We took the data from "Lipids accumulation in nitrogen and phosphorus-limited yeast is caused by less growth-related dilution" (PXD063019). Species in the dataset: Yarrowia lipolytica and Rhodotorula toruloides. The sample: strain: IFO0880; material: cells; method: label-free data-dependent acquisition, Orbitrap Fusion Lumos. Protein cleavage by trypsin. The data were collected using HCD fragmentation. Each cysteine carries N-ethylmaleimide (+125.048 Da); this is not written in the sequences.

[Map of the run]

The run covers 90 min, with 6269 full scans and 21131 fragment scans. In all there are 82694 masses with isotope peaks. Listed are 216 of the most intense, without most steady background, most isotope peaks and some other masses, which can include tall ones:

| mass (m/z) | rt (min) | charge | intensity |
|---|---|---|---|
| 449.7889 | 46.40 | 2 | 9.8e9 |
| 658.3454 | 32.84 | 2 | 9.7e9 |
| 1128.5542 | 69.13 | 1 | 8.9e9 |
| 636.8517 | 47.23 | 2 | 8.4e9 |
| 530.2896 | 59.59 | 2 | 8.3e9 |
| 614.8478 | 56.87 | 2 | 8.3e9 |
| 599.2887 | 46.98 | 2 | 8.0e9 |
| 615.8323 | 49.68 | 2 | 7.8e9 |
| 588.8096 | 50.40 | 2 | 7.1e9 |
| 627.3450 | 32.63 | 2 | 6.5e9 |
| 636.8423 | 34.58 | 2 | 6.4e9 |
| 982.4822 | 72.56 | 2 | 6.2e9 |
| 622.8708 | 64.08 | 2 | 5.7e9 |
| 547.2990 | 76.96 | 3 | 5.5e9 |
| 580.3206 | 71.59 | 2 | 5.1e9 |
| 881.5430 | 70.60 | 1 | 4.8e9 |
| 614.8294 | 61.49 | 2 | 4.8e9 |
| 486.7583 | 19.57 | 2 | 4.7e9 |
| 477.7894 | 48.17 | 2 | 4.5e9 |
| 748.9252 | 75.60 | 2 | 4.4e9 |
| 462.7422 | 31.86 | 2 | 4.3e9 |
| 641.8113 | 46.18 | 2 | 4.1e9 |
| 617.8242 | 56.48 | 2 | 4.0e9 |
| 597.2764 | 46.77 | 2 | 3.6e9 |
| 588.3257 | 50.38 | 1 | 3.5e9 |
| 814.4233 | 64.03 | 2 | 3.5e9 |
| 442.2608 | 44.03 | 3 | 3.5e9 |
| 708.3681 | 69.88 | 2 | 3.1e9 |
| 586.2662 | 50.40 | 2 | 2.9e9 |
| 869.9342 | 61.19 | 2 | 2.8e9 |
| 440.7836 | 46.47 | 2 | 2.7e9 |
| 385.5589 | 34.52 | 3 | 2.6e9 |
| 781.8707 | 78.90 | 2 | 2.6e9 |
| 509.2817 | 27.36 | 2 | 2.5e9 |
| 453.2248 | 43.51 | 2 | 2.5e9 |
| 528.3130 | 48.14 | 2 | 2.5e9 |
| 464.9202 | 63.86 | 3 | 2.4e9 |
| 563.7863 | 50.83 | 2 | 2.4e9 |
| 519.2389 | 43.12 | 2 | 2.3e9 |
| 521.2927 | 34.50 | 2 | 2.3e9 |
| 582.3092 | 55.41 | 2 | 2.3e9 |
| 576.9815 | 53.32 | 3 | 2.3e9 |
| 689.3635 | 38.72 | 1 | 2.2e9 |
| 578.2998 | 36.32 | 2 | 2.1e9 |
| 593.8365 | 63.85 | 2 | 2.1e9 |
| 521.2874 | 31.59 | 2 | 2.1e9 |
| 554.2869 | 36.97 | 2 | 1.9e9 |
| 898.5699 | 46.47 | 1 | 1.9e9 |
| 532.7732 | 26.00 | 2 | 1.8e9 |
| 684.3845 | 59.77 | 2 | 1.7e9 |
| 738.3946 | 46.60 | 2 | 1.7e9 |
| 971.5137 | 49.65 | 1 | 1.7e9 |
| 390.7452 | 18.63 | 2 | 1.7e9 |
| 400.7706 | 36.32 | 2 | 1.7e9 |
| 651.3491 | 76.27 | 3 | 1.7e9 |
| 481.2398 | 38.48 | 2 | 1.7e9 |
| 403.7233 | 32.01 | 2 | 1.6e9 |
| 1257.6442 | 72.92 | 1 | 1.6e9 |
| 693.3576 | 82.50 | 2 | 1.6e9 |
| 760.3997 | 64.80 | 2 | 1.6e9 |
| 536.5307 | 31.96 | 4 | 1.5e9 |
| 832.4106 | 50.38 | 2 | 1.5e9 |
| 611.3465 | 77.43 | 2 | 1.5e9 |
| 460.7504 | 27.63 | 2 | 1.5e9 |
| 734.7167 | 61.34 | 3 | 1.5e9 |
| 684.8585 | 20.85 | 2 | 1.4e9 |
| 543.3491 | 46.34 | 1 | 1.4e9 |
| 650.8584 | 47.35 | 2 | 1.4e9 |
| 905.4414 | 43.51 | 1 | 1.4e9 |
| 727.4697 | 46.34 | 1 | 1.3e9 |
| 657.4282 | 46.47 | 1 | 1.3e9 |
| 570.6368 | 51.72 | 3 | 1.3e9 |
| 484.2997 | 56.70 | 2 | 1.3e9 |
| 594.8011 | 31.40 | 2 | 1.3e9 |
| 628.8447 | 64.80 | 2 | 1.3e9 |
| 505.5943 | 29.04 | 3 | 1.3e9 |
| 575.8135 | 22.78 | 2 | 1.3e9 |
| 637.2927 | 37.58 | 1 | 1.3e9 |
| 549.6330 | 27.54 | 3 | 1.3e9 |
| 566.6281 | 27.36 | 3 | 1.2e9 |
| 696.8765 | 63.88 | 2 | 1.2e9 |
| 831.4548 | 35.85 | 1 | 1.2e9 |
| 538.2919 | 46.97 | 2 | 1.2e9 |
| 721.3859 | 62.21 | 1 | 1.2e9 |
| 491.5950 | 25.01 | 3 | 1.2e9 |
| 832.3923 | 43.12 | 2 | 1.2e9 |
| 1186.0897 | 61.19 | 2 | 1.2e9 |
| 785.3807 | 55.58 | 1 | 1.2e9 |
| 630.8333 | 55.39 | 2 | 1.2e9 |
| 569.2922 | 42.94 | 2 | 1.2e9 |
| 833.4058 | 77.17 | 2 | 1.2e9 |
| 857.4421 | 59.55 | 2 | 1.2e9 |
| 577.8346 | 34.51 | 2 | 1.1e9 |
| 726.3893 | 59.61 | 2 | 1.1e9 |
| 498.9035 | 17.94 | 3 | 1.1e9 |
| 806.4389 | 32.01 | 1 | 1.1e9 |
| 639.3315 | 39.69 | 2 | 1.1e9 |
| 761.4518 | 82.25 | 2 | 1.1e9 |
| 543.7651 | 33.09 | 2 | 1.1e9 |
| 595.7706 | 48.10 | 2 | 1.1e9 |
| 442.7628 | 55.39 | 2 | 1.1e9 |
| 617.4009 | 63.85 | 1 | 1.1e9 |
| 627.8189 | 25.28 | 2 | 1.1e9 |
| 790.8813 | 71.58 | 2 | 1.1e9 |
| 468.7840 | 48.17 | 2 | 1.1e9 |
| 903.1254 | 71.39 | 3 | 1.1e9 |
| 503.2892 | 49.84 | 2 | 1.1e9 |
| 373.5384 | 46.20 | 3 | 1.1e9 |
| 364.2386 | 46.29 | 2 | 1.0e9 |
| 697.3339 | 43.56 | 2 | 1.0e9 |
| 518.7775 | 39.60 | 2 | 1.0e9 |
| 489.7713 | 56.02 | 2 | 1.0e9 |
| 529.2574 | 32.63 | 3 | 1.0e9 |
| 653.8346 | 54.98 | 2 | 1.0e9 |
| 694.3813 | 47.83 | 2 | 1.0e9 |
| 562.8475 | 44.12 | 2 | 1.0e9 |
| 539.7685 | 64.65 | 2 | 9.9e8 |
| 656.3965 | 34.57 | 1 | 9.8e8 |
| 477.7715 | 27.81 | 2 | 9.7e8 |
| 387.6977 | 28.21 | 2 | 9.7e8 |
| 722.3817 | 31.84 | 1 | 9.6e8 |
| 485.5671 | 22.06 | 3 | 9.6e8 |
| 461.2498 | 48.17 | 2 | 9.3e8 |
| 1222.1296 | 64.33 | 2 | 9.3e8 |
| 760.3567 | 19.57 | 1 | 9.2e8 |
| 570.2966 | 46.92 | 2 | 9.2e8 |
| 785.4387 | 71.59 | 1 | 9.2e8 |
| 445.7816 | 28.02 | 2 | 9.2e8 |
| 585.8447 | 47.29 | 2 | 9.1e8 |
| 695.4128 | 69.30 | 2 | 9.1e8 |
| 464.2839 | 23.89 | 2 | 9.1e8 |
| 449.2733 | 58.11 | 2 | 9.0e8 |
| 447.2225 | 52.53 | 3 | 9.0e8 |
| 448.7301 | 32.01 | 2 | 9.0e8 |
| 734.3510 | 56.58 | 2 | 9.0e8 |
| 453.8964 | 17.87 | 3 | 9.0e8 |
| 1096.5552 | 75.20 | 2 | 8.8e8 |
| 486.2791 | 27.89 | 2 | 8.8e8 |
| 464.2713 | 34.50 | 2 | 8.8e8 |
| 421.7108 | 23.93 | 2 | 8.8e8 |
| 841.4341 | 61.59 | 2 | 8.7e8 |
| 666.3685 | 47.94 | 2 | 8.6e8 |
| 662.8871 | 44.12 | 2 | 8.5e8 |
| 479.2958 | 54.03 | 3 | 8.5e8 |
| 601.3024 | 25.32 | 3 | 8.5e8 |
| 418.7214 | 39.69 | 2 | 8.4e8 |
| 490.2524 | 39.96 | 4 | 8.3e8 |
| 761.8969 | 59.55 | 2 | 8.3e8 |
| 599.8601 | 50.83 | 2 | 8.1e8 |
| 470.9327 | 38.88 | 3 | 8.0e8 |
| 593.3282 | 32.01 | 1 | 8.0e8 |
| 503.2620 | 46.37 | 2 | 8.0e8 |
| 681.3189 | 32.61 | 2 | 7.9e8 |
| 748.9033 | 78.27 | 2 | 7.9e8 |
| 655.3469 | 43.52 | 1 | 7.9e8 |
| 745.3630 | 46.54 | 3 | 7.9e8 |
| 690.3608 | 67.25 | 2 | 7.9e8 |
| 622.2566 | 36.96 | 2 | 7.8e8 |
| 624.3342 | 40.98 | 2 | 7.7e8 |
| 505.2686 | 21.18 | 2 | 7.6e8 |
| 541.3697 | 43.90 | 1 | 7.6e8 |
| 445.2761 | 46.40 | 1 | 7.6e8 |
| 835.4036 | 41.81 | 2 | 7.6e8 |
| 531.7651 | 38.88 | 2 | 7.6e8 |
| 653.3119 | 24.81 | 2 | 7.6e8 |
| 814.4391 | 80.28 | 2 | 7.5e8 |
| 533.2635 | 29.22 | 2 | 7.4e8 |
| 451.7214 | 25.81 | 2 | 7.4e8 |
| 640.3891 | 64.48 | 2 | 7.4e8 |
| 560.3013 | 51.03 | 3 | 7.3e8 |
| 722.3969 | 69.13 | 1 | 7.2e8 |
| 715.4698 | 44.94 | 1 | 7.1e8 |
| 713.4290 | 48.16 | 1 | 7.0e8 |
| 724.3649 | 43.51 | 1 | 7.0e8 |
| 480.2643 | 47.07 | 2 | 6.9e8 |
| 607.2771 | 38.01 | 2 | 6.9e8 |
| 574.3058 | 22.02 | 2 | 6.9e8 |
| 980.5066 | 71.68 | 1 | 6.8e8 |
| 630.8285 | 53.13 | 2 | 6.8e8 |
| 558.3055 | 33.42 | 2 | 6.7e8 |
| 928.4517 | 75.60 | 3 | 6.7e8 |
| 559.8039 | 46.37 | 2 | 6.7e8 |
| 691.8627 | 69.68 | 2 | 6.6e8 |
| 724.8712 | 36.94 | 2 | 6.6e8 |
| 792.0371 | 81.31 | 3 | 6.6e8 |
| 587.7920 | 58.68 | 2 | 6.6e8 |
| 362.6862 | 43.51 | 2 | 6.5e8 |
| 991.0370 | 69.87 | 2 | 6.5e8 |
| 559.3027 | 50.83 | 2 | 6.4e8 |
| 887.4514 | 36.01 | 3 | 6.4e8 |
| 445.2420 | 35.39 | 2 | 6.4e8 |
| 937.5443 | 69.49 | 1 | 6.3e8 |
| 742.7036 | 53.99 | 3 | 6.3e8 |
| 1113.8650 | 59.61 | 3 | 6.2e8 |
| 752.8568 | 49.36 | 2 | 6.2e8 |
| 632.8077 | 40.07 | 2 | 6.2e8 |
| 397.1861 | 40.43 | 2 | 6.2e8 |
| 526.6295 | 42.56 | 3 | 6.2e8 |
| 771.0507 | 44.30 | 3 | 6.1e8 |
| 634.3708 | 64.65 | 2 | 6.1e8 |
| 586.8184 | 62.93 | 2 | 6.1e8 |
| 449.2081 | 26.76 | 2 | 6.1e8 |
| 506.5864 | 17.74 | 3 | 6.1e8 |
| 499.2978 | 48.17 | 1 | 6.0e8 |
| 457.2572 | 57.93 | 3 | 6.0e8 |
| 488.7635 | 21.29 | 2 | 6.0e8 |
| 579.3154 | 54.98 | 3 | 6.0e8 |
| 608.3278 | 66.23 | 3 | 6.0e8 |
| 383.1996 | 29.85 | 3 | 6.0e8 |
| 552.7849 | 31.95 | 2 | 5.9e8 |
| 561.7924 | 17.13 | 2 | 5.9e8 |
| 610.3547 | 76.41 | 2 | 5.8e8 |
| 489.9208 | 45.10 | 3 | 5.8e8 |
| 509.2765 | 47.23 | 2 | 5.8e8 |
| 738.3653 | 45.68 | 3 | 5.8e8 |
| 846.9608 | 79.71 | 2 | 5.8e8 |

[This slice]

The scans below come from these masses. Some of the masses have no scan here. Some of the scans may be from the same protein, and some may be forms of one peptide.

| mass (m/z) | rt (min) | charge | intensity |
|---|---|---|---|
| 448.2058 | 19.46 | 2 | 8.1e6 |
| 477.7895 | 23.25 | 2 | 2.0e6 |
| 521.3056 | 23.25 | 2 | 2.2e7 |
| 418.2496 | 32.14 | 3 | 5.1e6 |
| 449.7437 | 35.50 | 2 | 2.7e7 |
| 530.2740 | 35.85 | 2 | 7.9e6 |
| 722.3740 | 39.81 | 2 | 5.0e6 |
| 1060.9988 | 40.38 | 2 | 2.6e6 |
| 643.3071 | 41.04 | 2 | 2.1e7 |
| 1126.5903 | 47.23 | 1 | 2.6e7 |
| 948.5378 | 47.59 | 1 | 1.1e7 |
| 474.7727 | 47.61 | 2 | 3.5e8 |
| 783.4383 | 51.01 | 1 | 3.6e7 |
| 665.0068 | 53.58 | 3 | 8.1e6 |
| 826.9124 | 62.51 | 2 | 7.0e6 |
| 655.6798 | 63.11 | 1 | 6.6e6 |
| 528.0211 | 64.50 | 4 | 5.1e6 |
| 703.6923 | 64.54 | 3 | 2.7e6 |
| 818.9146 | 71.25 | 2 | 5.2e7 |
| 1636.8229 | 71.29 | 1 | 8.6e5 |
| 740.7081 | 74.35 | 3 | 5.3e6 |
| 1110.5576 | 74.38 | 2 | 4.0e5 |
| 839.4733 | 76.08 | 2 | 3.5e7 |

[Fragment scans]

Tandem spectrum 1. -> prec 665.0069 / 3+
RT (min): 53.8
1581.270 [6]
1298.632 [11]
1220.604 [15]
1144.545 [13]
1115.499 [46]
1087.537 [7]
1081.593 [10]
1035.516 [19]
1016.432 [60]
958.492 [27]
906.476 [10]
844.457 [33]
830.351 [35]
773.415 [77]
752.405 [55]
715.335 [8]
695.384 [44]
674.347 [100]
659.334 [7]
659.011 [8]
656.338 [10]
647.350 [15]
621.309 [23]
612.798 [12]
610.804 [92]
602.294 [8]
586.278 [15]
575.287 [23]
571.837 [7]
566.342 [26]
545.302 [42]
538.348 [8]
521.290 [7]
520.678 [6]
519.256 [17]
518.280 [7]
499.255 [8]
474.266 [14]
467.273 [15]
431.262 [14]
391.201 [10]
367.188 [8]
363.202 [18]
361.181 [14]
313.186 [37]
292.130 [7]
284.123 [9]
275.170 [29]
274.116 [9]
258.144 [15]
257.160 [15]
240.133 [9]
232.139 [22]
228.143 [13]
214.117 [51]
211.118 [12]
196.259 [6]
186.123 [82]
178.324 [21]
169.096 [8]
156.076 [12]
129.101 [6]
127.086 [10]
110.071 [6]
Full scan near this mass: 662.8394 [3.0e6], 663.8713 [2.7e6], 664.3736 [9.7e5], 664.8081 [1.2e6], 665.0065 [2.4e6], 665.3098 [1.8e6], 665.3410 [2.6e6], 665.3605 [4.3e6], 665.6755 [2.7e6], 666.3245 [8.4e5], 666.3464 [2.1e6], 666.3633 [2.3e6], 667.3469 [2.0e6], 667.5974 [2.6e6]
Peak assignments:
m/z 169.096: internal PA
m/z 211.118: b2-NH3+
m/z 228.143: b2+
m/z 232.139: y2+
m/z 240.133: internal PAA
m/z 284.123: internal EGP
m/z 361.181: y3+
m/z 467.273: b5+
m/z 474.266: y4+
m/z 538.348: a6+
m/z 545.302: y5+
m/z 566.342: b6+
m/z 575.287: b12++
m/z 602.294: b13-NH3++
m/z 610.804: b13++
m/z 612.798: y12-NH3++
m/z 621.309: y12++
m/z 656.338: y6-H2O+
m/z 659.011: parent-H2O+++
m/z 659.334: parent-NH3+++
m/z 674.347: y6+
m/z 695.384: b7+
m/z 752.405: b8+
m/z 773.415: y7+
m/z 844.457: y8+
m/z 906.476: b10+
m/z 958.492: y9+
m/z 1035.516: b11+
m/z 1087.537: y10+
m/z 1144.545: y11+
m/z 1220.604: b13+
m/z 1298.632: y13+
Possible sequences:
1. ARPAAVEGPGENAVEALEGR (confidence 99%)
Protein: Clp1-like protein (AAT19DRAFT_16698, A0A2T0A426)

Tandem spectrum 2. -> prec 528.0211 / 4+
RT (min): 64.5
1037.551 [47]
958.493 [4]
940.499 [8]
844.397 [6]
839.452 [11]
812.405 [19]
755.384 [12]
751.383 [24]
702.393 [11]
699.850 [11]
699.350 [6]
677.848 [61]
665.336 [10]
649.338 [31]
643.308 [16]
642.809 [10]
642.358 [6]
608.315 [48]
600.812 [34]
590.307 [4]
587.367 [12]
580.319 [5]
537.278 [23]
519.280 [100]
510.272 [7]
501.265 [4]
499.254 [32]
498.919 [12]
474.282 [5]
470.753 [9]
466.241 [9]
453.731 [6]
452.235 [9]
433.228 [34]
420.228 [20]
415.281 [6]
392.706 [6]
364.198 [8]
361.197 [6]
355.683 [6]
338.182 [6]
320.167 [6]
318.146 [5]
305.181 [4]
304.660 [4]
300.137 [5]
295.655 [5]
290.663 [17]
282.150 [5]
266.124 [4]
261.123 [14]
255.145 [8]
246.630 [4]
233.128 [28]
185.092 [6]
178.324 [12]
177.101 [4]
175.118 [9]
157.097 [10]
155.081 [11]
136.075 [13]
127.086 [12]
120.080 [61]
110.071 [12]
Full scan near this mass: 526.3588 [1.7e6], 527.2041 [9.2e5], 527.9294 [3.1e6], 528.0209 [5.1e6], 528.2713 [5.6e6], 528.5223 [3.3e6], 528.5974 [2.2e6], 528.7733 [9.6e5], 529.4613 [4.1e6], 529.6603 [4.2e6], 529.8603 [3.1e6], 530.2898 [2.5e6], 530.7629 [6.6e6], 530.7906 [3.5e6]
Peak assignments:
m/z 110.071: imm. H
m/z 120.080: imm. F
m/z 127.086: internal GP-CO
m/z 136.075: imm. Y
m/z 155.081: internal GP
m/z 175.118: y1+
m/z 233.128: internal PY-CO
m/z 261.123: internal PY
m/z 266.124: internal HQ
m/z 295.655: b6-H2O++
m/z 304.660: b6++
m/z 318.146: internal GPY
m/z 338.182: b3+
m/z 361.197: y2+
m/z 420.228: y6++
m/z 433.228: y10+++
m/z 452.235: y11+++
m/z 466.241: b4+
m/z 470.753: y7++
m/z 474.282: y3+
m/z 510.272: y8-H2O++
m/z 519.280: y8++
m/z 537.278: b5+
m/z 580.319: a6+
m/z 587.367: y4+
m/z 590.307: b6-H2O+
m/z 600.812: y9++
m/z 608.315: b6+
m/z 649.338: y10++
m/z 677.848: y11++
m/z 702.393: y5+
m/z 751.383: y12++
m/z 755.384: b7+
m/z 812.405: b8+
m/z 839.452: y6+
m/z 940.499: y7+
m/z 1037.551: y8+
Possible sequences:
1. SLHQAAFGPYPTHDLLWR (confidence 99%)
Protein: BY PROTMAP: gi|472585471|gb|EMS23025.1| acetyltransferase GNAT family [Rhodosporidium toruloides NP11] gi|647399415|emb|CDR44166.1| RHTO0S09e00760g1_1 [Rhodosporidium toruloides] (FGENESH: predicted gene_11.304, A0A0K3CMN7)

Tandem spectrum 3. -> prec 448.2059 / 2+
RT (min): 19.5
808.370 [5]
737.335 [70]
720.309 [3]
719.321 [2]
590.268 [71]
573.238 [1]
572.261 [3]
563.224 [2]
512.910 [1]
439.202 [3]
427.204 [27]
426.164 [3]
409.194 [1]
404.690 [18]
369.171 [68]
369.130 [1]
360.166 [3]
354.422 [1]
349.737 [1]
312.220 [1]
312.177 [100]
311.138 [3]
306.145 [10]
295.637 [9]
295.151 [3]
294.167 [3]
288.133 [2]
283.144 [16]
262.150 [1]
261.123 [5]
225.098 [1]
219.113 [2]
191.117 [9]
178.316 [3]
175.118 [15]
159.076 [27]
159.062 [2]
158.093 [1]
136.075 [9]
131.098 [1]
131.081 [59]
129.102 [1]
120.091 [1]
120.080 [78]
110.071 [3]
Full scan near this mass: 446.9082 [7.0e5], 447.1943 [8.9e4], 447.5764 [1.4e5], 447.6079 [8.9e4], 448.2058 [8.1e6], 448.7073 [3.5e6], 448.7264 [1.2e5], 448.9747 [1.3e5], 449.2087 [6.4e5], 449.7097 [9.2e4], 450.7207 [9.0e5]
Peak assignments:
m/z 110.071: imm. H
m/z 120.080: imm. F
m/z 131.081: a2+
m/z 136.075: imm. Y
m/z 158.093: y1-NH3+
m/z 159.076: b2+
m/z 175.118: y1+
m/z 191.117: internal AF-CO
m/z 219.113: internal AF
m/z 283.144: internal FY-CO
m/z 288.133: b3-H2O+
m/z 294.167: y2-H2O+
m/z 295.151: y2-NH3+
m/z 295.637: y4++
m/z 306.145: b3+
m/z 311.138: internal FY
m/z 312.177: y2+
m/z 360.166: y5-H2O++
m/z 369.171: y5++
m/z 404.690: y6++
m/z 409.194: y3-H2O+
m/z 426.164: internal FYD
m/z 427.204: y3+
m/z 439.202: parent-H2O++
m/z 563.224: internal FYDH
m/z 572.261: y4-H2O+
m/z 573.238: y4-NH3+
m/z 590.268: y4+
m/z 719.321: y5-H2O+
m/z 720.309: y5-NH3+
m/z 737.335: y5+
m/z 808.370: y6+
Possible sequences:
1. SAFYDHR (confidence 99%)
Protein: Replication factor C subunit 5 (AAT19DRAFT_13995, A0A2T0AAD0)

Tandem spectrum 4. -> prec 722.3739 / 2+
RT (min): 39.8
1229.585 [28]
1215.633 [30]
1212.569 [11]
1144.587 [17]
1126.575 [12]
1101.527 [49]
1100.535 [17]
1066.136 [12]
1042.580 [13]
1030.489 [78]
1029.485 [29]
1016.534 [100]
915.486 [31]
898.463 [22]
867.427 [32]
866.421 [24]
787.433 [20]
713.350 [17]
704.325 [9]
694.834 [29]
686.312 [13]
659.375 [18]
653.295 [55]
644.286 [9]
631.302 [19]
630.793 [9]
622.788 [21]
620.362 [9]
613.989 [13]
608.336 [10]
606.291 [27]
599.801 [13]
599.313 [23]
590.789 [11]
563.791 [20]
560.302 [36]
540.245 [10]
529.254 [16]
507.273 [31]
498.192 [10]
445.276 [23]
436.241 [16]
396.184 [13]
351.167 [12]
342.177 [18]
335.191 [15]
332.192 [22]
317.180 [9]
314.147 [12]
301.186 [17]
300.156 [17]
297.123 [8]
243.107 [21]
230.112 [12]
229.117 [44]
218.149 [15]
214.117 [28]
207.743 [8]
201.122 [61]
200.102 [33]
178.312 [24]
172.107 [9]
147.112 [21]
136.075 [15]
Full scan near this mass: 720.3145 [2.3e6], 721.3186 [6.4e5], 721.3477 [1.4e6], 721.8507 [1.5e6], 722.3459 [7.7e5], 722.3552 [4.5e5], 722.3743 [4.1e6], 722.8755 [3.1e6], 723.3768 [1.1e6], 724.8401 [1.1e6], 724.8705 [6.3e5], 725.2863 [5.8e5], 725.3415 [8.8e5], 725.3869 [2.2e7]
Peak assignments:
m/z 147.112: y1+
m/z 172.107: internal AQ-CO
m/z 200.102: internal AQ
m/z 201.122: a2+
m/z 218.149: y2+
m/z 229.117: b2+
m/z 230.112: internal QT
m/z 300.156: b3+
m/z 332.192: y3+
m/z 445.276: y4+
m/z 529.254: b5+
m/z 560.302: y5+
m/z 563.791: y10-H2O++
m/z 599.313: y11-H2O++
m/z 599.801: y11-NH3++
m/z 659.375: y6+
m/z 787.433: y7+
m/z 866.421: b8-H2O+
m/z 867.427: b8-NH3+
m/z 898.463: y8-NH3+
m/z 915.486: y8+
m/z 1016.534: y9+
m/z 1126.575: y10-H2O+
m/z 1144.587: y10+
m/z 1215.633: y11+
Possible sequences:
1. DIAQTQQVDLNAK (confidence 99%)
Protein: Replication factor C subunit 5 (AAT19DRAFT_13995, A0A2T0AAD0)

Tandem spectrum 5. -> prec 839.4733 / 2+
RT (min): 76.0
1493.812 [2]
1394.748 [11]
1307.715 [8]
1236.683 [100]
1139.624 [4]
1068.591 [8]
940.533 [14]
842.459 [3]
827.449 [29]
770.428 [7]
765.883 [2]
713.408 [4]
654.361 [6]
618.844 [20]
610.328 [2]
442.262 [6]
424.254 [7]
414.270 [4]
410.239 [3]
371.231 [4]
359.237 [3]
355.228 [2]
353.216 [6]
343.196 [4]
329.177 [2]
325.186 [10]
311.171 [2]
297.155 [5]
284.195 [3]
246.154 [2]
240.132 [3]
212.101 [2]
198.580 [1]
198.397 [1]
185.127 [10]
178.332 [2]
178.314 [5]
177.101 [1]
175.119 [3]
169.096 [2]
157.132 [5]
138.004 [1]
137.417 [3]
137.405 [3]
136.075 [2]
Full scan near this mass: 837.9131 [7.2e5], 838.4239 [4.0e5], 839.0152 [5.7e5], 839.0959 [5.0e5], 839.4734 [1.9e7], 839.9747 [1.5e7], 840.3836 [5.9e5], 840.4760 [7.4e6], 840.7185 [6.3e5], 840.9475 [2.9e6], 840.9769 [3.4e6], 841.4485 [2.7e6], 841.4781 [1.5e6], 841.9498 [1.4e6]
Peak assignments:
m/z 157.132: a2+
m/z 169.096: internal AP
m/z 175.119: y1+
m/z 185.127: b2+
m/z 212.101: internal GGP
m/z 240.132: internal APA
m/z 246.154: y2+
m/z 284.195: b3+
m/z 297.155: internal PAQ
m/z 325.186: internal LGGP
m/z 353.216: b4-H2O+
m/z 359.237: y3+
m/z 371.231: b4+
m/z 410.239: internal PAQL
m/z 414.270: a5+
m/z 424.254: b5-H2O+
m/z 442.262: b5+
m/z 610.328: y12-NH3++
m/z 618.844: y12++
m/z 654.361: y13++
m/z 713.408: y6+
m/z 770.428: y7+
m/z 827.449: y8+
m/z 940.533: y9+
m/z 1068.591: y10+
m/z 1139.624: y11+
m/z 1236.683: y12+
m/z 1307.715: y13+
m/z 1394.748: y14+
m/z 1493.812: y15+
Possible sequences:
1. ALVSAPAQLGGPAWLAR (confidence 99%)
Protein: BY PROTMAP: gi|472587693|gb|EMS25189.1| DNA polymerase phi subunit [Rhodosporidium toruloides NP11] gi|647398750|emb|CDR42965.1| RHTO0S07e05952g1_1 [Rhodosporidium toruloides] (FGENESH: predicted gene_7.177, A0A0K3CL55)

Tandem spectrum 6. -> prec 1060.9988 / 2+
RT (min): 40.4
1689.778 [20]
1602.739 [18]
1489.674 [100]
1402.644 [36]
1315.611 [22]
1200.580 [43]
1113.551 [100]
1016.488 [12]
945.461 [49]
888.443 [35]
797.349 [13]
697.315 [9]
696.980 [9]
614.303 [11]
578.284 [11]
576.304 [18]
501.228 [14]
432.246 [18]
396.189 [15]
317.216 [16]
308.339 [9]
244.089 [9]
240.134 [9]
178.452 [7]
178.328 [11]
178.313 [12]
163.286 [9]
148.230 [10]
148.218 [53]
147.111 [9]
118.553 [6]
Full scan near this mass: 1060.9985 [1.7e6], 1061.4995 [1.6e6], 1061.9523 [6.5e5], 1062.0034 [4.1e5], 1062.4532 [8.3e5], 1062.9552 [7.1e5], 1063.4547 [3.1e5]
Peak assignments:
m/z 147.111: y1+
m/z 240.134: b3-H2O+
m/z 317.216: y3+
m/z 432.246: y4+
m/z 501.228: b6-H2O+
m/z 576.304: y6+
m/z 614.303: b7-H2O+
m/z 888.443: y9+
m/z 945.461: y10+
m/z 1016.488: y11+
m/z 1113.551: y12+
m/z 1200.580: y13+
m/z 1315.611: y14+
m/z 1402.644: y15+
m/z 1489.674: y16+
m/z 1602.739: b18+
m/z 1689.778: b19+
Possible sequences:
1. GSLSSSISSDSPAGPSQGSN[Deamidated]AVK (confidence 98%)
Protein: BY PROTMAP: gi|472587693|gb|EMS25189.1| DNA polymerase phi subunit [Rhodosporidium toruloides NP11] gi|647398750|emb|CDR42965.1| RHTO0S07e05952g1_1 [Rhodosporidium toruloides] (FGENESH: predicted gene_7.177, A0A0K3CL55)

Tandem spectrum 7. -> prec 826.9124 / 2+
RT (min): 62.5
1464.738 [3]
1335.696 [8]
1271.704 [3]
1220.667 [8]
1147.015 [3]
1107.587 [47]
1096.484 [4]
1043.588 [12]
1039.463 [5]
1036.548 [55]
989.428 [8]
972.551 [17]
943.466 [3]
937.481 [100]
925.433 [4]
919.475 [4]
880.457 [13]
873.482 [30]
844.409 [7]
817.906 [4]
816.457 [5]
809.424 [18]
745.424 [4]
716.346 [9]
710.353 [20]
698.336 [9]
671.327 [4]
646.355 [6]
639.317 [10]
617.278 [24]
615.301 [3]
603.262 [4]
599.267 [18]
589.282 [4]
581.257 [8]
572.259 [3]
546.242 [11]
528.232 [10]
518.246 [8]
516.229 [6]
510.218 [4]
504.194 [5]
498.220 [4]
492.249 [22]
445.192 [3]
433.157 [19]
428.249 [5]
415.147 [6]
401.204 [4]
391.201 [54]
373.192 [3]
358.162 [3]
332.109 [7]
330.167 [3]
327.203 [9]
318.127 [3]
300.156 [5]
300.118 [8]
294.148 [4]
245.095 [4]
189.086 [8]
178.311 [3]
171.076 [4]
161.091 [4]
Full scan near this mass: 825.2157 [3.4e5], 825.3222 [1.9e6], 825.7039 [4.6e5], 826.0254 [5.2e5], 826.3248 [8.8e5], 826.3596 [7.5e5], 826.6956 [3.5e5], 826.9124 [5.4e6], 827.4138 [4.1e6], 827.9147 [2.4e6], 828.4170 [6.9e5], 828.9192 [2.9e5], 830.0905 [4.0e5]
Peak assignments:
m/z 161.091: a2+
m/z 171.076: b2-H2O+
m/z 189.086: b2+
m/z 245.095: internal PM[Oxidation]
m/z 294.148: y2+
m/z 300.118: b3-H2O+
m/z 300.156: internal DLA
m/z 318.127: b3+
m/z 327.203: y3-CH4SO+
m/z 332.109: internal SED
m/z 358.162: internal EDL
m/z 373.192: y3-H2O+
m/z 391.201: y3+
m/z 415.147: b4-H2O+
m/z 428.249: y4-CH4SO+
m/z 433.157: b4+
m/z 445.192: internal SEDL
m/z 492.249: y4+
m/z 518.246: a5+
m/z 528.232: b5-H2O+
m/z 546.242: b5+
m/z 589.282: a6+
m/z 599.267: b6-H2O+
m/z 617.278: b6+
m/z 639.317: y5+
m/z 646.355: y6-CH4SO+
m/z 698.336: b7-H2O+
m/z 710.353: y6+
m/z 716.346: b7+
m/z 745.424: y7-CH4SO+
m/z 809.424: y7+
m/z 816.457: y8-CH4SO+
m/z 817.906: parent-H2O++
m/z 844.409: b9+
m/z 873.482: y9-CH4SO+
m/z 880.457: y8+
m/z 919.475: y9-H2O+
m/z 937.481: y9+
m/z 943.466: b10+
m/z 972.551: y10-CH4SO+
m/z 1036.548: y10+
m/z 1043.588: y11-CH4SO+
m/z 1107.587: y11+
m/z 1220.667: y12+
m/z 1271.704: y13-CH4SO+
m/z 1335.696: y13+
m/z 1464.738: y14+
Possible sequences:
1. TSEDLAVGAVAFTPM[Oxidation]K (confidence 99%)
Protein: BY PROTMAP: gi|472585471|gb|EMS23025.1| acetyltransferase GNAT family [Rhodosporidium toruloides NP11] gi|647399415|emb|CDR44166.1| RHTO0S09e00760g1_1 [Rhodosporidium toruloides] (FGENESH: predicted gene_11.304, A0A0K3CMN7)

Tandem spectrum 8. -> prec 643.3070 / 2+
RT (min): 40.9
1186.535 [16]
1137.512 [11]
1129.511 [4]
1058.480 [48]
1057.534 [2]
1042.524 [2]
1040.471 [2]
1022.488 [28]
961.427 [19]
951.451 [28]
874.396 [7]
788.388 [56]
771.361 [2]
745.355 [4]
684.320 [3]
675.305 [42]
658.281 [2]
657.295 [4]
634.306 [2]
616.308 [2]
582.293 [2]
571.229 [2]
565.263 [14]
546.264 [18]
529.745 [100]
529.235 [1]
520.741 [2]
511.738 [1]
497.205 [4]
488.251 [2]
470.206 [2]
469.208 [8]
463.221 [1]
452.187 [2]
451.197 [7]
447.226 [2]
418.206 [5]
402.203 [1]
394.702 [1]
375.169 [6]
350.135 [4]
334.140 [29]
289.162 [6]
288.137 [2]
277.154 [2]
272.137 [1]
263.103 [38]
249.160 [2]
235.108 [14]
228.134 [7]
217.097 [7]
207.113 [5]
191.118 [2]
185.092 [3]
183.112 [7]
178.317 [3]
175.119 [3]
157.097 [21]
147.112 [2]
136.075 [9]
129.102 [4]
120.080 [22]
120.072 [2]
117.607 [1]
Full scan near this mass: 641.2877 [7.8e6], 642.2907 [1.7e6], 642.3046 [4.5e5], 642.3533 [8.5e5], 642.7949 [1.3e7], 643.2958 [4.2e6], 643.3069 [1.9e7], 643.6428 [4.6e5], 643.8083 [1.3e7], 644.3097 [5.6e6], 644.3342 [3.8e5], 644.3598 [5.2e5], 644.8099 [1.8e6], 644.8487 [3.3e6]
Peak assignments:
m/z 129.102: a2+
m/z 147.112: y1+
m/z 157.097: b2+
m/z 228.134: b3+
m/z 375.169: y2+
m/z 470.206: internal QIC
m/z 488.251: y3+
m/z 520.741: y8-H2O++
m/z 529.745: y8++
m/z 565.263: y9++
m/z 616.308: y4+
m/z 634.306: parent-H2O++
m/z 684.320: internal PSEEQI
m/z 745.355: y5+
m/z 874.396: y6+
m/z 961.427: y7+
m/z 1040.471: y8-H2O+
m/z 1058.480: y8+
m/z 1129.511: y9+
m/z 1186.535: y10+
Possible sequences:
1. VGAPSEEQICK (confidence 99%)
Protein: Replication factor C subunit 5 (AAT19DRAFT_13995, A0A2T0AAD0)
Probable second peptide in the scan: FDAYLEQENR, charge 2, m/z 642.79; its peaks: y1+ 175.119, b2+ 263.103, y2+ 289.162, b3+ 334.140, y3+ 418.206, b4+ 497.205, y4+ 546.264, y5+ 675.305, y6+ 788.388, y7+ 951.451, y8+ 1022.488, y9+ 1137.512

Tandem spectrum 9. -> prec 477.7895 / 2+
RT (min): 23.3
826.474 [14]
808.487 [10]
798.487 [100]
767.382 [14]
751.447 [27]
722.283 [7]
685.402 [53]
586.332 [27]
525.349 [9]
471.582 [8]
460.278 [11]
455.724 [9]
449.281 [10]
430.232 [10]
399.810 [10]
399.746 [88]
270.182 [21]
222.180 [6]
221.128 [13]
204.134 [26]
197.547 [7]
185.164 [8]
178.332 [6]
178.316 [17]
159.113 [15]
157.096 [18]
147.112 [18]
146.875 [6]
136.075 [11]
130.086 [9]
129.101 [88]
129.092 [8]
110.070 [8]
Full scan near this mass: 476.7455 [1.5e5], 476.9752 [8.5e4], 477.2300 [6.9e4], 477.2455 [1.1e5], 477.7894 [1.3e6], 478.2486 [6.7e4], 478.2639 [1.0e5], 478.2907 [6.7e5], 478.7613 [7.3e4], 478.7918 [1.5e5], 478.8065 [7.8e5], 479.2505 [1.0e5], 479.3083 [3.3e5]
Peak assignments:
m/z 129.101: a2+
m/z 130.086: y1-NH3+
m/z 147.112: y1+
m/z 157.096: b2+
m/z 204.134: y2+
m/z 270.182: b3+
m/z 399.746: y7++
m/z 430.232: y4+
m/z 449.281: y8++
m/z 525.349: b5+
m/z 586.332: y5+
m/z 685.402: y6+
m/z 751.447: b7+
m/z 798.487: y7+
Possible sequences:
1. GVLVRPEGK (confidence 99%)
Protein: BY PROTMAP: gi|472587693|gb|EMS25189.1| DNA polymerase phi subunit [Rhodosporidium toruloides NP11] gi|647398750|emb|CDR42965.1| RHTO0S07e05952g1_1 [Rhodosporidium toruloides] (FGENESH: predicted gene_7.177, A0A0K3CL55)

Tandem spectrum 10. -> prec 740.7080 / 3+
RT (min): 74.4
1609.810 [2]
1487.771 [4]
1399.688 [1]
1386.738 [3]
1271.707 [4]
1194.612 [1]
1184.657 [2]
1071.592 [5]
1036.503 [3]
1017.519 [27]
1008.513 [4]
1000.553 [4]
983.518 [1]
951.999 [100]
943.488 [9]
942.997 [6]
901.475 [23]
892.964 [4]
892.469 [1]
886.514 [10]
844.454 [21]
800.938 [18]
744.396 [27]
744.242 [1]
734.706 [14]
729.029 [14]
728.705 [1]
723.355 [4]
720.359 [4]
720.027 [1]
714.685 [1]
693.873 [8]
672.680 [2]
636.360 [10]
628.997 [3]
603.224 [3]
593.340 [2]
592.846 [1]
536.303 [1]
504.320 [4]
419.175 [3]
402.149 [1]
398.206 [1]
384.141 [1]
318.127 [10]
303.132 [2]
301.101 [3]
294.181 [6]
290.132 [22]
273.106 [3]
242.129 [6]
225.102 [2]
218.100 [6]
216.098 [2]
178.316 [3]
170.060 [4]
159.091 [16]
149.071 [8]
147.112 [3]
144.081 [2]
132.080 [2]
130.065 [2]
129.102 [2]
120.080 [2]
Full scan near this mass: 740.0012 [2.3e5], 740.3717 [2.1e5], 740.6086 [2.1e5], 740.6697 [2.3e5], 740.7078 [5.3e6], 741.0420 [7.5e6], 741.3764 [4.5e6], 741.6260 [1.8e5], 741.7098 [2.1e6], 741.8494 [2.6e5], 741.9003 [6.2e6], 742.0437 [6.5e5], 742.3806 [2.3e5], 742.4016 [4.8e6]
Peak assignments:
m/z 120.080: imm. F
m/z 129.102: y1-H2O+
m/z 147.112: y1+
m/z 159.091: imm. W
m/z 216.098: internal TN
m/z 290.132: a2+
m/z 294.181: y2+
m/z 303.132: internal TNS
m/z 318.127: b2+
m/z 419.175: b3+
m/z 504.320: y4+
m/z 536.303: y9++
m/z 592.846: y10++
m/z 593.340: internal PREPI
m/z 603.224: b5-NH3+
m/z 636.360: y11++
m/z 693.873: y12++
m/z 734.706: parent-H2O+++
m/z 744.396: y13++
m/z 800.938: y14++
m/z 844.454: y15++
m/z 886.514: y7+
m/z 892.469: y16-H2O++
m/z 892.964: y16-NH3++
m/z 901.475: y16++
m/z 942.997: y17-H2O++
m/z 943.488: y17-NH3++
m/z 951.999: y17++
m/z 1000.553: y8+
m/z 1008.513: y18-H2O++
m/z 1017.519: y18++
m/z 1071.592: y9+
m/z 1271.707: y11+
m/z 1386.738: y12+
Possible sequences:
1. WMTNSLTDSLANPREPIFK (confidence 99%)
Protein: BY PROTMAP: gi|472585471|gb|EMS23025.1| acetyltransferase GNAT family [Rhodosporidium toruloides NP11] gi|647399415|emb|CDR44166.1| RHTO0S09e00760g1_1 [Rhodosporidium toruloides] (FGENESH: predicted gene_11.304, A0A0K3CMN7)

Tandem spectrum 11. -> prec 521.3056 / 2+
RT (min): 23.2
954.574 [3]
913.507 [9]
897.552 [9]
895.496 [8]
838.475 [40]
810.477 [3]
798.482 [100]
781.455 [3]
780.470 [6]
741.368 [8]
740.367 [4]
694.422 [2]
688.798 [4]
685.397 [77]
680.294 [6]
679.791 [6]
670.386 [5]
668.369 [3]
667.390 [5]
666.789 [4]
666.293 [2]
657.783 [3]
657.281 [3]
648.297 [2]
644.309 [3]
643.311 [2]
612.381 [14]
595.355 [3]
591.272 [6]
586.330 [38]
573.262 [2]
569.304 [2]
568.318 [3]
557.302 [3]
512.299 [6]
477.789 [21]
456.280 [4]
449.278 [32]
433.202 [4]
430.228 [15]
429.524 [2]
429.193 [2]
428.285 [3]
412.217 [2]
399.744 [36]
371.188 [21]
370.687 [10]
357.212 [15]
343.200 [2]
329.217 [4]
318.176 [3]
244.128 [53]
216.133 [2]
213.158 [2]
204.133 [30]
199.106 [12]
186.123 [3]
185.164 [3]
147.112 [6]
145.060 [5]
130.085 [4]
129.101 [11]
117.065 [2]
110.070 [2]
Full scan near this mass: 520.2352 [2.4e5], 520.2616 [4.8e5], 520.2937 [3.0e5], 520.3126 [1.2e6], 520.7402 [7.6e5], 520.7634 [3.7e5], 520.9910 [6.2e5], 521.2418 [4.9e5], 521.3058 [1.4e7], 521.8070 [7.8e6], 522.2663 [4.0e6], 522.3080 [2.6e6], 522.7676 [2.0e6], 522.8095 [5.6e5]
Relative to scan 9, the neutral mass is about 87.03 Da heavier. The two peak together, so the shorter may have broken off the longer in the ion source. Recurring here: that scan's y1+, y2+, y4+, y5+, y6+, y7+, y7++ and y8++. Moved by the same mass: that scan's b2+ to 244.128 (b3+ here), b3+ to 357.212 (b4+ here), b5+ to 612.381 (b6+ here), b7+ to 838.475 (b8+ here).
Peak assignments:
m/z 117.065: a2+
m/z 129.101: y1-H2O+
m/z 130.085: y1-NH3+
m/z 145.060: b2+
m/z 147.112: y1+
m/z 185.164: internal VL-CO
m/z 186.123: y2-H2O+
m/z 204.133: y2+
m/z 213.158: internal VL
m/z 216.133: a3+
m/z 244.128: b3+
m/z 329.217: a4+
m/z 343.200: y6++
m/z 357.212: b4+
m/z 399.744: y7++
m/z 412.217: y4-H2O+
m/z 428.285: a5+
m/z 430.228: y4+
m/z 449.278: y8++
m/z 456.280: b5+
m/z 477.789: y9++
m/z 512.299: parent-H2O++
m/z 568.318: y5-H2O+
m/z 569.304: y5-NH3+
m/z 586.330: y5+
m/z 595.355: b6-NH3+
m/z 612.381: b6+
m/z 667.390: y6-H2O+
m/z 668.369: y6-NH3+
m/z 685.397: y6+
m/z 780.470: y7-H2O+
m/z 781.455: y7-NH3+
m/z 798.482: y7+
m/z 810.477: a8+
m/z 838.475: b8+
m/z 895.496: b9+
m/z 897.552: y8+
m/z 954.574: y9+
Possible sequences:
1. SGVLVRPEGK (confidence 99%)
Protein: BY PROTMAP: gi|472587693|gb|EMS25189.1| DNA polymerase phi subunit [Rhodosporidium toruloides NP11] gi|647398750|emb|CDR42965.1| RHTO0S07e05952g1_1 [Rhodosporidium toruloides] (FGENESH: predicted gene_7.177, A0A0K3CL55)

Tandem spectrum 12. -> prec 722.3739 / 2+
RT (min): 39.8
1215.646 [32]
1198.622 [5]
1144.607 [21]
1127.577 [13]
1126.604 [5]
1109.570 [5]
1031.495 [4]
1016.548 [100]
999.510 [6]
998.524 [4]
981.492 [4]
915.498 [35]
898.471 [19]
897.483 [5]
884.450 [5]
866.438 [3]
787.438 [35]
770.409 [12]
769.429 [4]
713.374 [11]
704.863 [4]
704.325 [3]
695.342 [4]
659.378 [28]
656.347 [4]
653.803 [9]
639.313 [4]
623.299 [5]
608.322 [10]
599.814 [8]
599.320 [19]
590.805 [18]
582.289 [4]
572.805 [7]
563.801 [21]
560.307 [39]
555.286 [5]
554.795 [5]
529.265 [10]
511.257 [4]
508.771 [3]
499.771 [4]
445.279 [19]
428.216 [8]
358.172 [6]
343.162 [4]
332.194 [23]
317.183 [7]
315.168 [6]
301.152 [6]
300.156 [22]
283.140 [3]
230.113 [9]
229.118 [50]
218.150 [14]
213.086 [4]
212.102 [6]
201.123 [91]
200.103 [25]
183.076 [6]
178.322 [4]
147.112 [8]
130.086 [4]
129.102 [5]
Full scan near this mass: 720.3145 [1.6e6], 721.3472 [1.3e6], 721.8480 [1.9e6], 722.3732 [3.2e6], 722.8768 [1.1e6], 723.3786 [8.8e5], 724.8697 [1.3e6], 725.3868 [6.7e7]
The same precursor as scan 4 and at about the same time. Shared peaks include scan 4's y4+, y5+, y6+, y7+, y8+, y9+, y10+ and y11+.
Peak assignments:
m/z 129.102: y1-H2O+
m/z 130.086: y1-NH3+
m/z 147.112: y1+
m/z 200.103: internal AQ
m/z 201.123: a2+
m/z 212.102: internal QT-H2O
m/z 218.150: y2+
m/z 229.118: b2+
m/z 230.113: internal QT
m/z 283.140: internal AQT-H2O
m/z 300.156: b3+
m/z 301.152: internal AQT
m/z 315.168: y3-NH3+
m/z 332.194: y3+
m/z 343.162: internal QVD
m/z 358.172: internal QTQ
m/z 428.216: b4+
m/z 445.279: y4+
m/z 499.771: y9-H2O++
m/z 508.771: y9++
m/z 511.257: b5-H2O+
m/z 529.265: b5+
m/z 560.307: y5+
m/z 563.801: y10-H2O++
m/z 572.805: y10++
m/z 599.320: y11-H2O++
m/z 599.814: y11-NH3++
m/z 608.322: y11++
m/z 639.313: b6-H2O+
m/z 656.347: y12-NH3++
m/z 659.378: y6+
m/z 713.374: parent-H2O++
m/z 769.429: y7-H2O+
m/z 770.409: y7-NH3+
m/z 787.438: y7+
m/z 866.438: b8-H2O+
m/z 884.450: b8+
m/z 897.483: y8-H2O+
m/z 898.471: y8-NH3+
m/z 915.498: y8+
m/z 998.524: y9-H2O+
m/z 999.510: y9-NH3+
m/z 1016.548: y9+
m/z 1126.604: y10-H2O+
m/z 1127.577: y10-NH3+
m/z 1144.607: y10+
m/z 1198.622: y11-NH3+
m/z 1215.646: y11+
Possible sequences:
1. DIAQTQQVDLNAK (confidence 99%)
Protein: Replication factor C subunit 5 (AAT19DRAFT_13995, A0A2T0AAD0)

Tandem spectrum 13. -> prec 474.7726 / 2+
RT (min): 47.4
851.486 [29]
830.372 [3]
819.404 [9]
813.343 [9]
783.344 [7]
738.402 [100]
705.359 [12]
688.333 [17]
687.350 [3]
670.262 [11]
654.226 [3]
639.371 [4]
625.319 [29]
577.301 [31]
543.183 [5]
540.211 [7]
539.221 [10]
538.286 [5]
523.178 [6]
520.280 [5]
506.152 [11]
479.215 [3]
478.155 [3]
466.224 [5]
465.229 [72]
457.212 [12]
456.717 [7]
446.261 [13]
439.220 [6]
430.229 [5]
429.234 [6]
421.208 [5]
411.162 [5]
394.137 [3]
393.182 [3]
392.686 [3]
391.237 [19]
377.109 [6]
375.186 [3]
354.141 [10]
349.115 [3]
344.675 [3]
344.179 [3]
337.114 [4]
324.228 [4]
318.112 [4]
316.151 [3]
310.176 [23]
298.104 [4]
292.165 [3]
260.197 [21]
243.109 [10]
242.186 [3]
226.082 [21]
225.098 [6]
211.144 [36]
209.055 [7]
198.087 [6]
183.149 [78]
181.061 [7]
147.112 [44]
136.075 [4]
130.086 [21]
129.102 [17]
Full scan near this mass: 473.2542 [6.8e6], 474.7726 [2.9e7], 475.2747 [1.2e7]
Peak assignments:
m/z 129.102: y1-H2O+
m/z 130.086: y1-NH3+
m/z 136.075: imm. Y
m/z 147.112: y1+
m/z 183.149: a2+
m/z 211.144: b2+
m/z 292.165: y2-H2O+
m/z 310.176: y2+
m/z 316.151: internal SVE
m/z 324.228: b3+
m/z 421.208: y3-H2O+
m/z 429.234: internal ISVE
m/z 439.220: y3+
m/z 479.215: internal SVEY
m/z 520.280: y4-H2O+
m/z 538.286: y4+
m/z 625.319: y5+
m/z 639.371: b6+
m/z 738.402: y6+
m/z 851.486: y7+
Possible sequences:
1. PIISVEYK (confidence 90%)

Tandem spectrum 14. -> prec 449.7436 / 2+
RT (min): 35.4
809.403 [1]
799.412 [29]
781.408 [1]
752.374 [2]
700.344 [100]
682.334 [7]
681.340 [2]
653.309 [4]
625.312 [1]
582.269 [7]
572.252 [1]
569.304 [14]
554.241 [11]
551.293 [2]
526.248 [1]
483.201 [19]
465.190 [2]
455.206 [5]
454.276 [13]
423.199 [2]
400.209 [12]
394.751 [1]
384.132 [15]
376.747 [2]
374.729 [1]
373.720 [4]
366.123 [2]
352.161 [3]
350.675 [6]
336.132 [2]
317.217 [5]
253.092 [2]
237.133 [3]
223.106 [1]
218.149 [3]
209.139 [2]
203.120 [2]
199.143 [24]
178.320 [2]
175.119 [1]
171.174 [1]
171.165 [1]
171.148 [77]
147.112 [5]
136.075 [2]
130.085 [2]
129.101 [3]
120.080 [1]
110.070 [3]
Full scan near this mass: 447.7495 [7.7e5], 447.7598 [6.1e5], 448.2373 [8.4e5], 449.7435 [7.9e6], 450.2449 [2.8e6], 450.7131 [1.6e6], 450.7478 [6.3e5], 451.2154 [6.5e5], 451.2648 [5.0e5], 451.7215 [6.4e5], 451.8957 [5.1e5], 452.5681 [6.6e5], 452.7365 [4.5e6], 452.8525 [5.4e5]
Peak assignments:
m/z 110.070: imm. H
m/z 129.101: y1-H2O+
m/z 130.085: y1-NH3+
m/z 147.112: y1+
m/z 317.217: y3+
m/z 454.276: y4+
m/z 582.269: b5+
m/z 625.312: a6+
m/z 653.309: b6+
m/z 752.374: b7+
Possible sequences:
1. EMIAHAVK (confidence 50%)
Protein: a variant or close relative of FGENESH: predicted gene_6.393 protein (FGENESH: predicted gene_6.393, A0A0K3CGF0), if the peptide is right

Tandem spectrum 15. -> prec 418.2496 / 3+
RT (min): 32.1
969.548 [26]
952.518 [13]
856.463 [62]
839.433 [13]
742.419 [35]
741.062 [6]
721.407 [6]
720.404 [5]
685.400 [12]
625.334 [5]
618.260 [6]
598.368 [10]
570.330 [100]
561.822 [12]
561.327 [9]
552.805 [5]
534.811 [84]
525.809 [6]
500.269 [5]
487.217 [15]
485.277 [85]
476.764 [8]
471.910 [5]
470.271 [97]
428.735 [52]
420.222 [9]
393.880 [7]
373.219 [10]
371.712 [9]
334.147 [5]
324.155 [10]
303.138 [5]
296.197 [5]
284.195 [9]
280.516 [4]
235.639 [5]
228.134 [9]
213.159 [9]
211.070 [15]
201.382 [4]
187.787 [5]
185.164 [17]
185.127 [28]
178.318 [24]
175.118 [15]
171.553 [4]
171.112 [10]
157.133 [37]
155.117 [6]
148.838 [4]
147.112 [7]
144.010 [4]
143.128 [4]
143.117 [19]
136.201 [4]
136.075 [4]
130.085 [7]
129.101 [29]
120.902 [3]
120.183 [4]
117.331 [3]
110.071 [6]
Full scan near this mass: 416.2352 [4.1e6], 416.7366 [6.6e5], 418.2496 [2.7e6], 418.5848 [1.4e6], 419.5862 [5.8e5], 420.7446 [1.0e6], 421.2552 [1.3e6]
Peak assignments:
m/z 143.117: internal AV-CO
m/z 157.133: a2+
m/z 171.112: internal AV
m/z 175.118: y1+
m/z 185.127: b2+
m/z 185.164: internal VL-CO
m/z 213.159: internal VL
m/z 228.134: internal LN
m/z 235.639: y4++
m/z 284.195: b3+
m/z 371.712: y7++
m/z 373.219: y3+
m/z 420.222: y8-NH3++
m/z 428.735: y8++
m/z 470.271: y4+
m/z 476.764: y9-NH3++
m/z 485.277: y9++
m/z 525.809: y10-H2O++
m/z 534.811: y10++
m/z 561.327: y11-H2O++
m/z 561.822: y11-NH3++
m/z 570.330: y11++
m/z 598.368: y5+
m/z 685.400: y6+
m/z 742.419: y7+
m/z 839.433: y8-NH3+
m/z 856.463: y8+
m/z 952.518: y9-NH3+
m/z 969.548: y9+
Possible sequences:
1. IAVLNGSKPPTR (confidence 99%)
Protein: Acyl-CoA N-acyltransferase (FGENESH: predicted gene_2.526, A0A0K3CE79)

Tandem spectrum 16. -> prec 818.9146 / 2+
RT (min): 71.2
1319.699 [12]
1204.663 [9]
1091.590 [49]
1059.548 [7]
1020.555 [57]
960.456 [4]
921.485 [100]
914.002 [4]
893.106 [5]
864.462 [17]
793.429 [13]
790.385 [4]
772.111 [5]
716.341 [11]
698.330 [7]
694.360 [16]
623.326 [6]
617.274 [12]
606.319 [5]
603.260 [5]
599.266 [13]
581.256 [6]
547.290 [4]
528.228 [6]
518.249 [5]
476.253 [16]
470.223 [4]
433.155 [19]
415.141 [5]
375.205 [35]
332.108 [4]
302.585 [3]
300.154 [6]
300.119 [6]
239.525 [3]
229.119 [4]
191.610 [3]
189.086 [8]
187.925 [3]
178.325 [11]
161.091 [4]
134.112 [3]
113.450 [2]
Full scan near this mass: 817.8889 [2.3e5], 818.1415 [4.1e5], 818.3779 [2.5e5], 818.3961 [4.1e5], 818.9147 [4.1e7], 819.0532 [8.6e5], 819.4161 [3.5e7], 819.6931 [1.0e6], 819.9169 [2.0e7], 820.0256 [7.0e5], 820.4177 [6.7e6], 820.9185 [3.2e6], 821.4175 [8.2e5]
Compared with scan 7, this peptide measures about 16.00 Da lighter. The peaks in common include that scan's b2+, b4+, b6+ and b7+. Shifted by that mass: scan 7's y3+ to 375.205, y4+ to 476.253, y5+ to 623.326, y6+ to 694.360, y7+ to 793.429.
Peak assignments:
m/z 161.091: a2+
m/z 189.086: b2+
m/z 229.119: internal DL
m/z 300.119: b3-H2O+
m/z 300.154: internal DLA
m/z 332.108: internal SED
m/z 375.205: y3+
m/z 415.141: b4-H2O+
m/z 433.155: b4+
m/z 476.253: y4+
m/z 528.228: b5-H2O+
m/z 599.266: b6-H2O+
m/z 617.274: b6+
m/z 623.326: y5+
m/z 694.360: y6+
m/z 698.330: b7-H2O+
m/z 716.341: b7+
m/z 793.429: y7+
m/z 864.462: y8+
m/z 921.485: y9+
m/z 1020.555: y10+
m/z 1091.590: y11+
m/z 1204.663: y12+
m/z 1319.699: y13+
Possible sequences:
1. TSEDLAVGAVAFTPMK (confidence 99%)
Protein: BY PROTMAP: gi|472585471|gb|EMS23025.1| acetyltransferase GNAT family [Rhodosporidium toruloides NP11] gi|647399415|emb|CDR44166.1| RHTO0S09e00760g1_1 [Rhodosporidium toruloides] (FGENESH: predicted gene_11.304, A0A0K3CMN7)

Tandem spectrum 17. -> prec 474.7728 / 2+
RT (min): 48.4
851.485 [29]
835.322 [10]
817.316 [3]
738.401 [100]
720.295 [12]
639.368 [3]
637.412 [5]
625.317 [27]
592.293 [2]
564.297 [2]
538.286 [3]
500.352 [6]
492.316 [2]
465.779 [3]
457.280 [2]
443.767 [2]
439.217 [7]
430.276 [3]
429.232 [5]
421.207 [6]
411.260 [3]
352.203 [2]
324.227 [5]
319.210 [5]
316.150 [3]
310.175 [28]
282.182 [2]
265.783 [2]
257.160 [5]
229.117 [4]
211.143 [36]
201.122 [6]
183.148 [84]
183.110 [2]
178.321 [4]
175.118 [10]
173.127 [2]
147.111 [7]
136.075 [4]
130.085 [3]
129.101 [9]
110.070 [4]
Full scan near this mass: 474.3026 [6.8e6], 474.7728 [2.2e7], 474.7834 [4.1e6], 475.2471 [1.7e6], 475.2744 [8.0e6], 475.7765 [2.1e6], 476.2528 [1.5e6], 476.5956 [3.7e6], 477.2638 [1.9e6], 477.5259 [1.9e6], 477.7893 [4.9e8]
The same precursor as scan 13. The peaks in common include scan 13's b6+, y1+, y2+, y3+, y4+, y5+, y6+ and y7+.
Peak assignments:
m/z 129.101: y1-H2O+
m/z 130.085: y1-NH3+
m/z 136.075: imm. Y
m/z 147.111: y1+
m/z 173.127: internal IS-CO
m/z 183.110: internal IS-H2O
m/z 183.148: a2+
m/z 201.122: internal IS
m/z 211.143: b2+
m/z 229.117: internal VE
m/z 310.175: y2+
m/z 316.150: internal SVE
m/z 324.227: b3+
m/z 411.260: b4+
m/z 421.207: y3-H2O+
m/z 429.232: internal ISVE
m/z 439.217: y3+
m/z 492.316: b5-H2O+
m/z 538.286: y4+
m/z 625.317: y5+
m/z 639.368: b6+
m/z 738.401: y6+
m/z 851.485: y7+
Possible sequences:
1. PIISVEYK (confidence 90%)

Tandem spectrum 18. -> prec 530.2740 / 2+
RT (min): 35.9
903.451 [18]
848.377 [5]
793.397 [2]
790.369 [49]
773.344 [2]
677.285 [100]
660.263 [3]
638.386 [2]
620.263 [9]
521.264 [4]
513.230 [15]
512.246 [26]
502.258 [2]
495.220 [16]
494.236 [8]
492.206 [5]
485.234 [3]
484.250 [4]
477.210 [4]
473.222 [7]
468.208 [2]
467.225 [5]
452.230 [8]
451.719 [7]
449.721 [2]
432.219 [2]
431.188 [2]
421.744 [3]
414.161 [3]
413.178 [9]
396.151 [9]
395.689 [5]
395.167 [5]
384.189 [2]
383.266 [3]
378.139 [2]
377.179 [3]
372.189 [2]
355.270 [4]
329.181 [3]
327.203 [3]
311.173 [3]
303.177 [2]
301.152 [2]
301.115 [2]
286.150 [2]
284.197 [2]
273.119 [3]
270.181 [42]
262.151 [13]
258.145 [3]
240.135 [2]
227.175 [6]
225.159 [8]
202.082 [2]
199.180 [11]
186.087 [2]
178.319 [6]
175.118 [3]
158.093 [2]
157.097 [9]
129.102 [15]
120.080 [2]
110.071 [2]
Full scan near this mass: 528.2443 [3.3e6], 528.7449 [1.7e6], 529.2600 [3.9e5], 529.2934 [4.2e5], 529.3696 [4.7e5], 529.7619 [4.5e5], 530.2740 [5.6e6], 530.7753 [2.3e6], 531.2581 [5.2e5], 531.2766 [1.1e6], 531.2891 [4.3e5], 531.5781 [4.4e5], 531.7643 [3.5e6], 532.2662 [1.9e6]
Peak assignments:
m/z 129.102: a2+
m/z 157.097: b2+
m/z 158.093: y1-NH3+
m/z 175.118: y1+
m/z 186.087: internal GQ
m/z 199.180: internal LL-CO
m/z 227.175: internal LL
m/z 262.151: y2+
m/z 270.181: b3+
m/z 284.197: internal LLG
m/z 301.115: internal GQD
m/z 355.270: a4+
m/z 377.179: y3+
m/z 383.266: b4+
m/z 395.689: y7++
m/z 452.230: y8++
m/z 492.206: y4+
m/z 620.263: y5+
m/z 660.263: y6-NH3+
m/z 677.285: y6+
m/z 773.344: y7-NH3+
m/z 790.369: y7+
m/z 903.451: y8+
Possible sequences:
1. GVLLGQDDSR (confidence 99%)
Protein: Beta-lactamase-like protein (FGENESH: predicted gene_2.3, A0A0K3C7Z1)

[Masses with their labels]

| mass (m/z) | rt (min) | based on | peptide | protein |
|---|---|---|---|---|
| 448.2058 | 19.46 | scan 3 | SAFYDHR | Replication factor C subunit 5 (A0A2T0AAD0) |
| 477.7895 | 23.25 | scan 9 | GVLVRPEGK | BY PROTMAP: gi|472587693|gb|EMS25189.1| DNA polymerase phi subunit [Rhodosporidium toruloides NP11] gi|647398750|emb|CDR42965.1| RHTO0S07e05952g1_1 [Rhodosporidium toruloides] (A0A0K3CL55) |
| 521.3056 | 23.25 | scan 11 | SGVLVRPEGK | BY PROTMAP: gi|472587693|gb|EMS25189.1| DNA polymerase phi subunit [Rhodosporidium toruloides NP11] gi|647398750|emb|CDR42965.1| RHTO0S07e05952g1_1 [Rhodosporidium toruloides] (A0A0K3CL55) |
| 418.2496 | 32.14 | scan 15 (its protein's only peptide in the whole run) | IAVLNGSKPPTR | Acyl-CoA N-acyltransferase (A0A0K3CE79) (rests on one peptide) |
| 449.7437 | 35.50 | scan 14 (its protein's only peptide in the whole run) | EMIAHAVK (only a guess) | a variant or close relative of FGENESH: predicted gene_6.393 protein (A0A0K3CGF0), if the peptide is right (rests on one peptide) |
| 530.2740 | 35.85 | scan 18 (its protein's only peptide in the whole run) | GVLLGQDDSR | Beta-lactamase-like protein (A0A0K3C7Z1) (rests on one peptide) |
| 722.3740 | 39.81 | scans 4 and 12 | DIAQTQQVDLNAK | Replication factor C subunit 5 (A0A2T0AAD0) |
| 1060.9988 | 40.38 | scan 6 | GSLSSSISSDSPAGPSQGSN[Deamidated]AVK | BY PROTMAP: gi|472587693|gb|EMS25189.1| DNA polymerase phi subunit [Rhodosporidium toruloides NP11] gi|647398750|emb|CDR42965.1| RHTO0S07e05952g1_1 [Rhodosporidium toruloides] (A0A0K3CL55) |
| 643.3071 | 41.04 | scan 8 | VGAPSEEQICK | Replication factor C subunit 5 (A0A2T0AAD0) |
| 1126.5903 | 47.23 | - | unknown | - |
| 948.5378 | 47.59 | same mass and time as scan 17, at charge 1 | PIISVEYK | - |
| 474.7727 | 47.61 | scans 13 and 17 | PIISVEYK | - |
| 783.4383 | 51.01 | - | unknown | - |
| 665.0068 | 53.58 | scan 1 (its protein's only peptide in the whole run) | ARPAAVEGPGENAVEALEGR | Clp1-like protein (A0A2T0A426) (rests on one peptide) |
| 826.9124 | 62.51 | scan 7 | TSEDLAVGAVAFTPM[Oxidation]K | BY PROTMAP: gi|472585471|gb|EMS23025.1| acetyltransferase GNAT family [Rhodosporidium toruloides NP11] gi|647399415|emb|CDR44166.1| RHTO0S09e00760g1_1 [Rhodosporidium toruloides] (A0A0K3CMN7) |
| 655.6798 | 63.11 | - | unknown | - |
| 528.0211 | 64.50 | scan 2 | SLHQAAFGPYPTHDLLWR | BY PROTMAP: gi|472585471|gb|EMS23025.1| acetyltransferase GNAT family [Rhodosporidium toruloides NP11] gi|647399415|emb|CDR44166.1| RHTO0S09e00760g1_1 [Rhodosporidium toruloides] (A0A0K3CMN7) |
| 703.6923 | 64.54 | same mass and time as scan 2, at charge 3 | SLHQAAFGPYPTHDLLWR | BY PROTMAP: gi|472585471|gb|EMS23025.1| acetyltransferase GNAT family [Rhodosporidium toruloides NP11] gi|647399415|emb|CDR44166.1| RHTO0S09e00760g1_1 [Rhodosporidium toruloides] (A0A0K3CMN7) |
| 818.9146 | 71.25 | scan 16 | TSEDLAVGAVAFTPMK | BY PROTMAP: gi|472585471|gb|EMS23025.1| acetyltransferase GNAT family [Rhodosporidium toruloides NP11] gi|647399415|emb|CDR44166.1| RHTO0S09e00760g1_1 [Rhodosporidium toruloides] (A0A0K3CMN7) |
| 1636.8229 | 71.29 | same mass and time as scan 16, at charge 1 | TSEDLAVGAVAFTPMK | BY PROTMAP: gi|472585471|gb|EMS23025.1| acetyltransferase GNAT family [Rhodosporidium toruloides NP11] gi|647399415|emb|CDR44166.1| RHTO0S09e00760g1_1 [Rhodosporidium toruloides] (A0A0K3CMN7) |
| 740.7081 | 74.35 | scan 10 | WMTNSLTDSLANPREPIFK | BY PROTMAP: gi|472585471|gb|EMS23025.1| acetyltransferase GNAT family [Rhodosporidium toruloides NP11] gi|647399415|emb|CDR44166.1| RHTO0S09e00760g1_1 [Rhodosporidium toruloides] (A0A0K3CMN7) |
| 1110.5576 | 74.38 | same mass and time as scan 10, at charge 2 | WMTNSLTDSLANPREPIFK | BY PROTMAP: gi|472585471|gb|EMS23025.1| acetyltransferase GNAT family [Rhodosporidium toruloides NP11] gi|647399415|emb|CDR44166.1| RHTO0S09e00760g1_1 [Rhodosporidium toruloides] (A0A0K3CMN7) |
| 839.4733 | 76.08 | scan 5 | ALVSAPAQLGGPAWLAR | BY PROTMAP: gi|472587693|gb|EMS25189.1| DNA polymerase phi subunit [Rhodosporidium toruloides NP11] gi|647398750|emb|CDR42965.1| RHTO0S07e05952g1_1 [Rhodosporidium toruloides] (A0A0K3CL55) |

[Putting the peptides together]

- Scans 2, 7, 10 and 16: 3 peptides of BY PROTMAP: gi|472585471|gb|EMS23025.1| acetyltransferase GNAT family [Rhodosporidium toruloides NP11] gi|647399415|emb|CDR44166.1| RHTO0S09e00760g1_1 [Rhodosporidium toruloides] (FGENESH: predicted gene_11.304, A0A0K3CMN7). These scans cover residues 19-36, 393-408 and 460-478 of its 623 residues.
- Scans 3, 4, 8 and 12: 3 peptides of Replication factor C subunit 5 (AAT19DRAFT_13995, A0A2T0AAD0). These scans cover residues 113-125, 183-193 and 331-337 of its 368 residues.
- Scans 5, 6, 9 and 11: 4 peptides of BY PROTMAP: gi|472587693|gb|EMS25189.1| DNA polymerase phi subunit [Rhodosporidium toruloides NP11] gi|647398750|emb|CDR42965.1| RHTO0S07e05952g1_1 [Rhodosporidium toruloides] (FGENESH: predicted gene_7.177, A0A0K3CL55). These scans cover residues 133-142, 262-284 and 572-588 of its 1271 residues.